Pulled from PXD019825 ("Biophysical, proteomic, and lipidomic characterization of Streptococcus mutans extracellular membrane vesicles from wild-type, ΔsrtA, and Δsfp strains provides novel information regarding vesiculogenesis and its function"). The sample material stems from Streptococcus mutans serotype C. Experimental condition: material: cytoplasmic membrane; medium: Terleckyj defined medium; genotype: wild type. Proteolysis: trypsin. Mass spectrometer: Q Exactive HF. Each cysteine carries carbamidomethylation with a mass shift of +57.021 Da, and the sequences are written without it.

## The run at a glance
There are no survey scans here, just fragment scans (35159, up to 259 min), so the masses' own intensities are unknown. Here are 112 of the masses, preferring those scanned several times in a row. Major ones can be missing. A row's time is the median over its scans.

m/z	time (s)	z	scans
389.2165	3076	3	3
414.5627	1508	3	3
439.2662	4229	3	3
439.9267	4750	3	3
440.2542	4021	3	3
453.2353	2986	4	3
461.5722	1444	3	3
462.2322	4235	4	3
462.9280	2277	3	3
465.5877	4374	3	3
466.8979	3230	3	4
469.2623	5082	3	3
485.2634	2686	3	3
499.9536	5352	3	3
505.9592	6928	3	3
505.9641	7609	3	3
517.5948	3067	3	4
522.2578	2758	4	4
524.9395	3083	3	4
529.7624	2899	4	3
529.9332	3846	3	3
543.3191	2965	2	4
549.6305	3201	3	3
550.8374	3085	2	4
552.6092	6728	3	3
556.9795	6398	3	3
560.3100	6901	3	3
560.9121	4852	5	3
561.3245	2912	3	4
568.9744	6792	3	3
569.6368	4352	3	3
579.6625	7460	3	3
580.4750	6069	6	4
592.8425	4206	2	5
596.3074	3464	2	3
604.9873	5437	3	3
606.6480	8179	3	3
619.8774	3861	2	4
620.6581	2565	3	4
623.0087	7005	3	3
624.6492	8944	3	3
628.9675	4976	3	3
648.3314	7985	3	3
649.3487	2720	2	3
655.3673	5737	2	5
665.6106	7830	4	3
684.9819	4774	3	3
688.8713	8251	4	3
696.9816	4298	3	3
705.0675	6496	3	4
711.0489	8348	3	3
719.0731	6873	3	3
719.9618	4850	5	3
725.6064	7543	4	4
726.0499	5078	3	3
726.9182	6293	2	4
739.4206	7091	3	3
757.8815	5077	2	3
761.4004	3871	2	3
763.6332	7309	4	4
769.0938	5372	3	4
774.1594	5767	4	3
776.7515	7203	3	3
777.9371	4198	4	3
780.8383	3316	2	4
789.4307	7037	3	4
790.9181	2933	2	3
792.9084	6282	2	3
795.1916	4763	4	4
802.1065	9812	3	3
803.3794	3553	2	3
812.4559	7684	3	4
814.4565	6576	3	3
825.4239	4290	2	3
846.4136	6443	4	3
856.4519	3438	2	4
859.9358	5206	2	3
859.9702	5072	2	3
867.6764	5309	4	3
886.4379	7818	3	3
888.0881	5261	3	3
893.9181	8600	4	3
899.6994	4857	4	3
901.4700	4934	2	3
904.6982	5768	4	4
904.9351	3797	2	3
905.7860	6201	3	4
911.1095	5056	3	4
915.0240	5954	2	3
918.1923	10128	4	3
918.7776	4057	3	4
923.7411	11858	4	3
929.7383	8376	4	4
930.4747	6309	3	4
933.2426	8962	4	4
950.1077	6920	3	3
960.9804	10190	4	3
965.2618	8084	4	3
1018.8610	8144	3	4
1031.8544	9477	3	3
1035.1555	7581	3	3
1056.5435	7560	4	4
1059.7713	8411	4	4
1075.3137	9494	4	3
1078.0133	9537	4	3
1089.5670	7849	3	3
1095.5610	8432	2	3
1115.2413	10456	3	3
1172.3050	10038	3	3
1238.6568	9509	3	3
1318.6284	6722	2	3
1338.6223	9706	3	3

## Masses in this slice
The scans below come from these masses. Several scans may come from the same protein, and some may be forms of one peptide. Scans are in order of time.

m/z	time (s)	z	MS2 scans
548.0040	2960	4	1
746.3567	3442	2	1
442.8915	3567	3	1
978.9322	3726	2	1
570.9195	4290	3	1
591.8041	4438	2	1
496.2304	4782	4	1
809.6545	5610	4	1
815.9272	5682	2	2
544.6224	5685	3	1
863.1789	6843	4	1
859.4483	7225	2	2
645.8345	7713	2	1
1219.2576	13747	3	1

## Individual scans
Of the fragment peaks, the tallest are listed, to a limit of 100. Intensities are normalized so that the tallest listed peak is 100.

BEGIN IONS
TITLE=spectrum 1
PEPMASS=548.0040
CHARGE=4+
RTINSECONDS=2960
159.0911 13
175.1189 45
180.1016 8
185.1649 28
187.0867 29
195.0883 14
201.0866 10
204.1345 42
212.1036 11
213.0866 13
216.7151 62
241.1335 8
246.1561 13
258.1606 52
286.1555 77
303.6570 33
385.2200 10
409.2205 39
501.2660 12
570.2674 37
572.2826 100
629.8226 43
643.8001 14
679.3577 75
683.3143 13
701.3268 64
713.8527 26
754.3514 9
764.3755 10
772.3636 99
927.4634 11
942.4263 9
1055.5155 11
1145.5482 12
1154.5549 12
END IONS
Annotated peaks:
y1 +R 175.1189
y2 +A 246.1561
y3 +Y 409.2205
y4 +Y 572.2826
y5 +E 701.3268
y6 +A 772.3636
b3 2+ +KDE 187.0867
b4 +K 501.2660
b8 927.4634
b10 2+ +PD 570.2674
b11 2+ +F 643.8001
y5-H2O 683.3143
y6-H2O 754.3514
AE internal 201.0866
PN internal 212.1036
PD internal 213.0866
Proposed sequence: KDEKPNQSPDFMAEYYAR
Reliability: 0.99
From: Signal recognition particle receptor FtsY (ftsY, Q8CWX8)

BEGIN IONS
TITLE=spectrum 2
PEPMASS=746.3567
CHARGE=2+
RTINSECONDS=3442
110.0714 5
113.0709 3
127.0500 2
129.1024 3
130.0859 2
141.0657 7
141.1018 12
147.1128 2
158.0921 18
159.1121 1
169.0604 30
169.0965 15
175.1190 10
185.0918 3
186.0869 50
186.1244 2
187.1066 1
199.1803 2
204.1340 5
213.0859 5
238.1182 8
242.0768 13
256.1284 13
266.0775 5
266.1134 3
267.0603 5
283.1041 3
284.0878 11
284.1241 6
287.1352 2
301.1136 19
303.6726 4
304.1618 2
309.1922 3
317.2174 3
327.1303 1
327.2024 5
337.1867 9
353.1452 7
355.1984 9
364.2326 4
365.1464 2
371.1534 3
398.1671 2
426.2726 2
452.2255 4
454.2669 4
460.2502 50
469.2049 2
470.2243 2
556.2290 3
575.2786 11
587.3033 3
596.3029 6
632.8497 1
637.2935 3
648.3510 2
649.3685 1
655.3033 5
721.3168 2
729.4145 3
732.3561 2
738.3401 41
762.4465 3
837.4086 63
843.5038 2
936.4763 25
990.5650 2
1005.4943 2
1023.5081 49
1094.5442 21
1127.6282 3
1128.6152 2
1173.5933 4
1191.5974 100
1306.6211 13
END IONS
Annotated peaks:
y1 +R 175.1190
y2 +E 304.1618
y4 +GV 460.2502
y5 +D 575.2786
y6 +Y 738.3401
y7 +V 837.4086
y8 +V 936.4763
y9 +S 1023.5081
y10 +A 1094.5442
y11 +P 1191.5974
y11 2+ 596.3029
y12 +D 1306.6211
b2 +NA 186.0869
b3 +D 301.1136
b4 +P 398.1671
b5 +A 469.2049
b7 +SV 655.3033
y2-NH3 287.1352
y6-NH3 721.3168
y9-H2O 1005.4943
y11-H2O 1173.5933
y11-H2O 2+ 587.3033
b2-NH3 169.0604
b3-H2O 283.1041
b3-NH3 284.0878
b7-H2O 637.2935
a2 158.0921
PA-CO internal 141.1018
SV-CO internal 159.1121
PA internal 169.0965
DP-CO internal 185.0918
SV internal 187.1066
DP internal 213.0859
PAS-H2O internal 238.1182
PAS internal 256.1284
ADP internal 284.1241
PASV internal 355.1984
DPAS internal 371.1534
PASVV internal 454.2669
Proposed sequence: NADPASVVYDGVER
Reliability: 0.99
From: Signal recognition particle receptor FtsY (ftsY, Q8CWX8)

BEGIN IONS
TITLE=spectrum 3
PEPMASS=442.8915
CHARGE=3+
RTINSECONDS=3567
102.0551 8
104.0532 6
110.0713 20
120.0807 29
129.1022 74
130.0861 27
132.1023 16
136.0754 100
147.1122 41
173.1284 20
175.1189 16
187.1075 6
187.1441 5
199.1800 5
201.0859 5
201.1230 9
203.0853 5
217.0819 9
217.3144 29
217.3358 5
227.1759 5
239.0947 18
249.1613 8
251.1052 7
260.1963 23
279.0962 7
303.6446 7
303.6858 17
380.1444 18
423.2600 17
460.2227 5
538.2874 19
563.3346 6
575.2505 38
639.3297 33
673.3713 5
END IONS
Annotated peaks:
y1 +K 147.1122
y2 +L 260.1963
y3 +Y 423.2600
y4 +D 538.2874
y5 +T 639.3297
b4 460.2227
b5 +D 575.2505
y1-H2O 129.1022
y1-NH3 130.0861
AE internal 201.0859
MA internal 203.0853
TD internal 217.0819
DY internal 279.0962
TDY internal 380.1444
imm E 102.0551
imm M 104.0532
imm Y 136.0754
Proposed sequence: KMAEDLTDYLK
Reliability: 0.99
From: UvrABC system protein B (uvrB, Q8CWX7)

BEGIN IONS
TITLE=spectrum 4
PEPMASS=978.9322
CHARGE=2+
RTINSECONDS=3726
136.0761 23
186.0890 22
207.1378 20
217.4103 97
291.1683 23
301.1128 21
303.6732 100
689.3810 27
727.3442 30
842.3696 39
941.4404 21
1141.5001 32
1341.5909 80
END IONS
Annotated peaks:
y6 727.3442
y7 +D 842.3696
y8 +V 941.4404
y10 +EA 1141.5001
y12 +AE 1341.5909
b2 +AN 186.0890
b3 +D 301.1128
imm Y 136.0761
Proposed sequence: ANDSEVAEEAVDYNAMTK
Reliability: 0.90
From: UvrABC system protein B (uvrB, Q8CWX7)

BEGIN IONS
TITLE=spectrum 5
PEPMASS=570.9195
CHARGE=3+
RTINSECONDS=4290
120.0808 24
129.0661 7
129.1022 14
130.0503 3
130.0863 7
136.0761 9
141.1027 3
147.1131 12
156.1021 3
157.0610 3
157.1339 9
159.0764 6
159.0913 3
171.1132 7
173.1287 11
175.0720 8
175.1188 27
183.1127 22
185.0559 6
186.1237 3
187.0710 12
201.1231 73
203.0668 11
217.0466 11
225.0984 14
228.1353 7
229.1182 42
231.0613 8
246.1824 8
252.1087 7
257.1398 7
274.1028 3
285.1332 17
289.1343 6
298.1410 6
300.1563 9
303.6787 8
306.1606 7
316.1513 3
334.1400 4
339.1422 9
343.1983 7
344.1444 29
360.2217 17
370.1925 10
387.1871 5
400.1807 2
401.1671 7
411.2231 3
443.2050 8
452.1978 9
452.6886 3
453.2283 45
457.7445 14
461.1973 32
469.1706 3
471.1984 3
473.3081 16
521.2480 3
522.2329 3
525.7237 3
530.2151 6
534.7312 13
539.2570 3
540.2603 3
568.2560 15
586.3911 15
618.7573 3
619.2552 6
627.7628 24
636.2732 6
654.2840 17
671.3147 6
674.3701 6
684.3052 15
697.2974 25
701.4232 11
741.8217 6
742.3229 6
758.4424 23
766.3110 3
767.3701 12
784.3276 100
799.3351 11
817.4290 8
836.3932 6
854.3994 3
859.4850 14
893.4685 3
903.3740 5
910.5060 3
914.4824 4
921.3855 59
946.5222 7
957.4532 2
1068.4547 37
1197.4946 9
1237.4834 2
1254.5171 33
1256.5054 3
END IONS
Annotated peaks:
y1 +R 175.1188
y2 +M 306.1606
y3 +F 453.2283
y4 +D 568.2560
y5 +E 697.2974
y6 +S 784.3276
y7 +H 921.3855
y7 2+ 461.1973
y8 +F 1068.4547
y8 2+ 534.7312
y9 +E 1197.4946
y10 +G 1254.5171
y10 2+ 627.7628
y11 2+ +I 684.3052
y12 2+ +D 741.8217
y13 2+ +D 799.3351
b2 +ID 229.1182
b3 +D 344.1444
y2-NH3 289.1343
y6-H2O 766.3110
y7-H2O 903.3740
y7-NH3 2+ 452.6886
y8-H2O 2+ 525.7237
y10-NH3 1237.4834
y10-H2O 2+ 618.7573
y10-NH3 2+ 619.2552
a2 201.1231
a3 316.1513
GE-CO internal 159.0764
IG internal 171.1132
GE internal 187.0710
DD-CO internal 203.0668
HS internal 225.0984
DD internal 231.0613
FH-CO internal 257.1398
FH internal 285.1332
IGE internal 300.1563
GEF internal 334.1400
DDIG internal 401.1671
HSED internal 469.1706
GEFH internal 471.1984
imm F 120.0808
y12 2+ isotope 742.3229
Proposed sequence: IDDIGEFHSEDFMR
Reliability: 0.99
From: Signal recognition particle receptor FtsY (ftsY, Q8CWX8)

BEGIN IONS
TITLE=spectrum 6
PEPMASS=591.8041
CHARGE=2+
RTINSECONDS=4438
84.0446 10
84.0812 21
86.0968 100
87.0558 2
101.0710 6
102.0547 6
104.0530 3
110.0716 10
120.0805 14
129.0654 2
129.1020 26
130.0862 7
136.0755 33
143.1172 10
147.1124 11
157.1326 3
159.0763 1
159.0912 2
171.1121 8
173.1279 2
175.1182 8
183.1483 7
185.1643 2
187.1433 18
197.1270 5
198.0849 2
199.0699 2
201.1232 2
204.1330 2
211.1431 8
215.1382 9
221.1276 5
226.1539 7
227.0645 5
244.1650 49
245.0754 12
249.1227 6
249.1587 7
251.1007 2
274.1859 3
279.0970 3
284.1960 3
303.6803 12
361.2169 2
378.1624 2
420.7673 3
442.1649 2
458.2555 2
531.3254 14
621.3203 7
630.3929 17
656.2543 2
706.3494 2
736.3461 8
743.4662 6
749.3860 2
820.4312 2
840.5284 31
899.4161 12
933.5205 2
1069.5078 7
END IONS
Annotated peaks:
y1 +K 147.1124
y2 +P 244.1650
y4 +VD 458.2555
y5 +Y 621.3203
y6 +D 736.3461
y7 +Y 899.4161
y9 +GL 1069.5078
b2 +LG 171.1121
b3 +L 284.1960
y1-H2O 129.1020
y1-NH3 130.0862
y2-H2O 226.1539
a2 143.1172
YD-CO internal 251.1007
YD internal 279.0970
DYV internal 378.1624
imm K-NH3 84.0812
imm L/I 86.0968
imm Y 136.0755
Proposed sequence: LGLYDYVDPK
Reliability: 0.99
From: HAD family hydrolase (IGS65_004220, A0AAX1K4M0)

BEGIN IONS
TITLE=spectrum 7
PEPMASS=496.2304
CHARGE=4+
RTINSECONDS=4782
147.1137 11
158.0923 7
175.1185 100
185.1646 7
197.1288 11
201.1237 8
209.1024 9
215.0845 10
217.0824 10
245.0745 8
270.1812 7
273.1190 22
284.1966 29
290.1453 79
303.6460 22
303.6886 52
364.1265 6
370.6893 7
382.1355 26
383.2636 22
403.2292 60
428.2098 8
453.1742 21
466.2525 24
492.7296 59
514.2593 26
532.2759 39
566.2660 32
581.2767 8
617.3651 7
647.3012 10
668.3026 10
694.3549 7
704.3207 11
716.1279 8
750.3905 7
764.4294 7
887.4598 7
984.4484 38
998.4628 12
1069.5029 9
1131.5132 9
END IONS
Annotated peaks:
y1 +R 175.1185
y2 +D 290.1453
y3 +I 403.2292
y4 +E 532.2759
y5 +D 647.3012
y6 +G 704.3207
y8 +FF 998.4628
b2 +DE 245.0745
b3 +H 382.1355
b4 +A 453.1742
b7 2+ +FRV 428.2098
b8 +E 984.4484
b8 2+ 492.7296
b9 +F 1131.5132
b9 2+ 566.2660
b11 2+ +FG 668.3026
y1-NH3 158.0923
y2-NH3 273.1190
y4-H2O 514.2593
b3-H2O 364.1265
a2 217.0824
HA internal 209.1024
Proposed sequence: DEHAFRVEFFGDEIDR
Reliability: 0.99
From: UvrABC system protein B (uvrB, Q8CWX7)

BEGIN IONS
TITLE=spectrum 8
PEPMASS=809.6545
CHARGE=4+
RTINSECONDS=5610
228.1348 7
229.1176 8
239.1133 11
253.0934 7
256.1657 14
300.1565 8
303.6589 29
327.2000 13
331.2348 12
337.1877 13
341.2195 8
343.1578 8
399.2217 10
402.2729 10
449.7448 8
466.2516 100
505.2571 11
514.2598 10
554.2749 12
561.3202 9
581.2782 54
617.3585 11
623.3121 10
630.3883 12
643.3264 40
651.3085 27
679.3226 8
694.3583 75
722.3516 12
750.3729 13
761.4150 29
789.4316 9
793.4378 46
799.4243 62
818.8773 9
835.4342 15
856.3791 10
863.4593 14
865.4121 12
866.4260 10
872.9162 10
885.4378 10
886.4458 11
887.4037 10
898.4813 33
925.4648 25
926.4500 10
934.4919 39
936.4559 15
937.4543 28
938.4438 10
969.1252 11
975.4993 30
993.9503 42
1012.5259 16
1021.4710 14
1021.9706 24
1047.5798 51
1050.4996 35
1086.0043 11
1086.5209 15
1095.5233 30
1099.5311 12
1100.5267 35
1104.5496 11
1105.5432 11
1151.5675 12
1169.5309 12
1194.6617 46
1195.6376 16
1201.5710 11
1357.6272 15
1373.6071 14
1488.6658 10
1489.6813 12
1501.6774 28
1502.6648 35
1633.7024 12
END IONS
Annotated peaks:
y3 +IAK 331.2348
y4 +A 402.2729
y6 +EV 630.3883
y7 +M 761.4150
y8 +H 898.4813
y8 2+ 449.7448
y9 2+ +E 514.2598
y12 +TND 1357.6272
y12 2+ 679.3226
y13 +M 1488.6658
y18 2+ 1021.4710
y20 2+ +IF 1151.5675
b4 399.2217
b7 +VDH 750.3729
b8 +L 863.4593
b9 +A 934.4919
b10 +I 1047.5798
b11 +F 1194.6617
b26 3+ 969.1252
y9-H2O 2+ 505.2571
y19-H2O 2+ 1086.0043
AIA internal 256.1657
LGE internal 300.1565
y18 2+ isotope 1021.9706
y13 isotope 1489.6813
Proposed sequence: VLGEVDHLAIFPATHFMTNDEHMEVAIAK
Reliability: 0.99
From: UvrABC system protein B (uvrB, Q8CWX7)

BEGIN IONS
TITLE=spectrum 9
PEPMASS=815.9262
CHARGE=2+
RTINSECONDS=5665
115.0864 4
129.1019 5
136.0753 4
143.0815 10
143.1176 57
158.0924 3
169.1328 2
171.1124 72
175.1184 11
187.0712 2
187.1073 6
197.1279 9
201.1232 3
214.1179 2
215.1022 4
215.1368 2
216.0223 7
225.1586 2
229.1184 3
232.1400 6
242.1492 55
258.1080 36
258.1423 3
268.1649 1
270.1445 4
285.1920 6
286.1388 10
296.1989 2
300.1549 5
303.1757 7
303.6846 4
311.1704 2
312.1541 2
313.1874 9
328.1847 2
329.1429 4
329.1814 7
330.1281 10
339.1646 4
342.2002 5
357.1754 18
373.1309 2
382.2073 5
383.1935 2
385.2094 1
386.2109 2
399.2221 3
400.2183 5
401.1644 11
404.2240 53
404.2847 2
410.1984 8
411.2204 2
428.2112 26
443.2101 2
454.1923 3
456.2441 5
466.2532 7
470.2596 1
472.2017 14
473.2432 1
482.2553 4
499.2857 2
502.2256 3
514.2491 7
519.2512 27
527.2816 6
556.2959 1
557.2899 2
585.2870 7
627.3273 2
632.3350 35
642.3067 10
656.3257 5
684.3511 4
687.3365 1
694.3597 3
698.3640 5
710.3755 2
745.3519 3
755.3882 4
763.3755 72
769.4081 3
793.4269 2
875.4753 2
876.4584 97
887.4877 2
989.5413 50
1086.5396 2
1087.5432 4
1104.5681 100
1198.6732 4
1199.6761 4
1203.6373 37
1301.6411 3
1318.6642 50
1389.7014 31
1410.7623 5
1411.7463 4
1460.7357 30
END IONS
Annotated peaks:
y1 +R 175.1184
y2 +G 232.1400
y3 +A 303.1757
y4 +T 404.2240
y5 +D 519.2512
y6 +I 632.3350
y7 +M 763.3755
y8 +L 876.4584
y9 +I 989.5413
y10 +D 1104.5681
y11 +V 1203.6373
y12 +D 1318.6642
y13 +A 1389.7014
y14 +A 1460.7357
b2 +AV 171.1124
b3 +A 242.1492
b4 +A 313.1874
b5 +D 428.2112
b6 +V 527.2816
b7 +D 642.3067
b8 +I 755.3882
y1-NH3 158.0924
y4-H2O 386.2109
y5-NH3 502.2256
y10-NH3 1087.5432
y12-NH3 1301.6411
b5-H2O 410.1984
a2 143.1176
a4 285.1920
a5 400.2183
a6 499.2857
AA-CO internal 115.0864
AA internal 143.0815
AD internal 187.0712
DV-CO internal 187.1073
DI-CO internal 201.1232
DV internal 215.1022
DI internal 229.1184
AAD internal 258.1080
ADV internal 286.1388
VDI internal 328.1847
DVD internal 330.1281
DIL internal 342.2002
VAAD internal 357.1754
ADVD internal 401.1644
DVDI internal 443.2101
DILM internal 473.2432
Proposed sequence: AVAADVDILMIDTAGR
Reliability: 0.99
From: Signal recognition particle receptor FtsY (ftsY, Q8CWX8)

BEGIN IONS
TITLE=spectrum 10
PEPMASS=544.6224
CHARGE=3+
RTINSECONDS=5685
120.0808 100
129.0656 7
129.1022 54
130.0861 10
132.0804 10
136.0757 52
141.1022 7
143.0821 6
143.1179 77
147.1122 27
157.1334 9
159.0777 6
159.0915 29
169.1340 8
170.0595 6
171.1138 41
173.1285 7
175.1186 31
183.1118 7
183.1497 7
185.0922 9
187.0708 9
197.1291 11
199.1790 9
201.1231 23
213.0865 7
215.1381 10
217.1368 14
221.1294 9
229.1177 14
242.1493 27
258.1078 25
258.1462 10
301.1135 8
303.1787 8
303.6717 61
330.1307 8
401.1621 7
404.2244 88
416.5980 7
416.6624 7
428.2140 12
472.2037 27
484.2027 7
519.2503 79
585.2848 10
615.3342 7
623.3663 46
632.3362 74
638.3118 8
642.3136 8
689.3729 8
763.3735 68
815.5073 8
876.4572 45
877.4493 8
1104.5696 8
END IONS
Annotated peaks:
y1 +R 175.1186
y3 +AG 303.1787
y4 +T 404.2244
y5 +D 519.2503
y6 +I 632.3362
y7 +M 763.3735
y8 +L 876.4572
y10 +DI 1104.5696
b2 +AV 171.1138
b3 +A 242.1493
b5 +AD 428.2140
b7 +VD 642.3136
a2 143.1179
AG internal 129.0656
AA internal 143.0821
AD-CO internal 159.0777
AD internal 187.0708
DI-CO internal 201.1231
DI internal 229.1177
AAD internal 258.1078
DVD internal 330.1307
Proposed sequence: AVAADVDILMIDTAGR via the M+1 peak
Reliability: 0.99
From: Signal recognition particle receptor FtsY (ftsY, Q8CWX8)

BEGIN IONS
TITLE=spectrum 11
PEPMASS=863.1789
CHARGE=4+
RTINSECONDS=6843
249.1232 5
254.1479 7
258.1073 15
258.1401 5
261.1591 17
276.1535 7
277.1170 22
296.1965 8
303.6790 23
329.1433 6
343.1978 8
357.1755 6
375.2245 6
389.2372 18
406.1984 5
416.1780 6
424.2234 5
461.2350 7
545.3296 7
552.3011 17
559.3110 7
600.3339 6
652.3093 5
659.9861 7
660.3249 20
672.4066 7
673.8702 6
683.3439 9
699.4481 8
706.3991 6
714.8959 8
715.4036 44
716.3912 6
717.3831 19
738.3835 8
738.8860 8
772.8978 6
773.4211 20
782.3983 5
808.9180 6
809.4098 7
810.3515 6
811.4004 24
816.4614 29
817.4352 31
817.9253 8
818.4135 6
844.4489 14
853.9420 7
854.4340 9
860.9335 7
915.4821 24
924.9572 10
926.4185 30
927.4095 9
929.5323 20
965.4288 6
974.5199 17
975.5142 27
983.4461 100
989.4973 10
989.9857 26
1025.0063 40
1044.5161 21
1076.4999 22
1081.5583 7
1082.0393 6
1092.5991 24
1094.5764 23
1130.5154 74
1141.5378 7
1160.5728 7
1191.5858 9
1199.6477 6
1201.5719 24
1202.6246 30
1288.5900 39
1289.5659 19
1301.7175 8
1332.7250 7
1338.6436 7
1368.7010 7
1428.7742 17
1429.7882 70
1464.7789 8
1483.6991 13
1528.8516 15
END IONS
Annotated peaks: no ion series assigned
Proposed sequence: none found

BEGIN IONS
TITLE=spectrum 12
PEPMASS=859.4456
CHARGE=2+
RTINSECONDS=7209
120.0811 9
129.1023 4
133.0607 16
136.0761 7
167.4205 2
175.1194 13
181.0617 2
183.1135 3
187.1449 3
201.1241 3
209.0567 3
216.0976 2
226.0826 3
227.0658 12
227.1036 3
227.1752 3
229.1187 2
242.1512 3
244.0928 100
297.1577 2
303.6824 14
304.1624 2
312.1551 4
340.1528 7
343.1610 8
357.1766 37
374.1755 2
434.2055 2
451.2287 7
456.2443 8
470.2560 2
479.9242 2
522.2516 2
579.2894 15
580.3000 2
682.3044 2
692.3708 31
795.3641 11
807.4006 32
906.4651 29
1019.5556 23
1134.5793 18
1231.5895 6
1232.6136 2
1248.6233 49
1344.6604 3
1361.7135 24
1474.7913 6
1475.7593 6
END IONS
Annotated peaks:
y1 +R 175.1194
y2 +E 304.1624
y3 +F 451.2287
y4 +Q 579.2894
y5 +I 692.3708
y6 +D 807.4006
y7 +V 906.4651
y8 +L 1019.5556
y9 +D 1134.5793
y10 +N 1248.6233
y11 +L 1361.7135
y12 +L 1474.7913
b2 +DQ 244.0928
b3 +L 357.1766
b4 +L 470.2560
y3-NH3 434.2055
y10-NH3 1231.5895
b2-H2O 226.0826
b2-NH3 227.0658
b3-NH3 340.1528
b6-NH3 682.3044
a2 216.0976
DL-CO internal 201.1241
LL internal 227.1752
DL internal 229.1187
QL internal 242.1512
LND internal 343.1610
LLND internal 456.2443
imm F 120.0811
Proposed sequence: DQLLNDLVDIQFER
Reliability: 0.99
From: UvrABC system protein B (uvrB, Q8CWX7)

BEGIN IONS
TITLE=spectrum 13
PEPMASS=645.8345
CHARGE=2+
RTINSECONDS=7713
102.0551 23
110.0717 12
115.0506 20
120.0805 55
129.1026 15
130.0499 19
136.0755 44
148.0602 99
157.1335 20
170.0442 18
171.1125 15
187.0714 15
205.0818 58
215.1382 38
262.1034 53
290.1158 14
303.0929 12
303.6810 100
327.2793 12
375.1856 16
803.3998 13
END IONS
Annotated peaks:
y1 +E 148.0602
y2 +G 205.0818
y3 +G 262.1034
y4 +L 375.1856
b8 803.3998
y1-H2O 130.0499
y2-H2O 187.0714
a1 102.0551
a2 215.1382
GG internal 115.0506
LG internal 171.1125
SMA internal 290.1158
Proposed sequence: EISLSMAALLGGE
Reliability: 0.90
From: ABC transporter ATP-binding protein (IGS65_003200, A0AAX1K442)

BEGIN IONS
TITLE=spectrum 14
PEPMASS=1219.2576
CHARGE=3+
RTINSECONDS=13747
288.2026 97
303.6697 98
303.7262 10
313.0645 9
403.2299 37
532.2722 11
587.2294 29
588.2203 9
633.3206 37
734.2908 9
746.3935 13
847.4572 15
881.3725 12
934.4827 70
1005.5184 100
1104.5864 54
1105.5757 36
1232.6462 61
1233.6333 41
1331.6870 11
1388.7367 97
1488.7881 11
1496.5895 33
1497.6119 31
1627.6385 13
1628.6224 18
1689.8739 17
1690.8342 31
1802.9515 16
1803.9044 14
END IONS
Annotated peaks:
y2 +LR 288.2026
y3 +D 403.2299
y4 +E 532.2722
y5 +T 633.3206
y7 +TL 847.4572
y8 +S 934.4827
y9 +A 1005.5184
y10 +V 1104.5864
y11 +Q 1232.6462
y13 +GV 1388.7367
y16 +SDV 1689.8739
y17 +L 1802.9515
b5 587.2294
b6 +F 734.2908
b7 +F 881.3725
b12 1496.5895
b13 +M 1627.6385
Proposed sequence: NVDEEFFEDLEEMLILSDVGVQVASTLTEDLR
Reliability: 0.99
From: Signal recognition particle receptor FtsY (ftsY, Q8CWX8)

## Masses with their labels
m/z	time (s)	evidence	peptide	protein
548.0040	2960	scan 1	KDEKPNQSPDFMAEYYAR	ftsY
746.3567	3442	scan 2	NADPASVVYDGVER	ftsY
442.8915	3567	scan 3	KMAEDLTDYLK	uvrB
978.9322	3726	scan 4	ANDSEVAEEAVDYNAMTK	uvrB
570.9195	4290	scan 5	IDDIGEFHSEDFMR	ftsY
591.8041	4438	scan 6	LGLYDYVDPK	HAD family hydrolase (A0AAX1K4M0)
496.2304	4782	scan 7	DEHAFRVEFFGDEIDR	uvrB
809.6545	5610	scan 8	VLGEVDHLAIFPATHFMTNDEHMEVAIAK	uvrB
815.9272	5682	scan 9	AVAADVDILMIDTAGR	ftsY
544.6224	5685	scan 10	AVAADVDILMIDTAGR via the M+1 peak	ftsY
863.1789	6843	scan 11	not assigned	-
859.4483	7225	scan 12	DQLLNDLVDIQFER	uvrB
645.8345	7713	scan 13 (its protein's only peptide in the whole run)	EISLSMAALLGGE	ABC transporter ATP-binding protein (A0AAX1K442) (rests on one peptide)
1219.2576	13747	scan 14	NVDEEFFEDLEEMLILSDVGVQVASTLTEDLR	ftsY

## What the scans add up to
- Scans 1, 2, 5, 9, 10 and 14: 5 peptides of Signal recognition particle receptor FtsY (ftsY, Q8CWX8). These scans cover residues 123-140, 221-252, 358-387 and 478-491 of its 498 residues.
- Scans 3, 4, 7, 8 and 12: 5 peptides of UvrABC system protein B (uvrB, Q8CWX7). These scans cover residues 175-188, 213-228, 239-267, 461-471 and 606-623 of its 663 residues.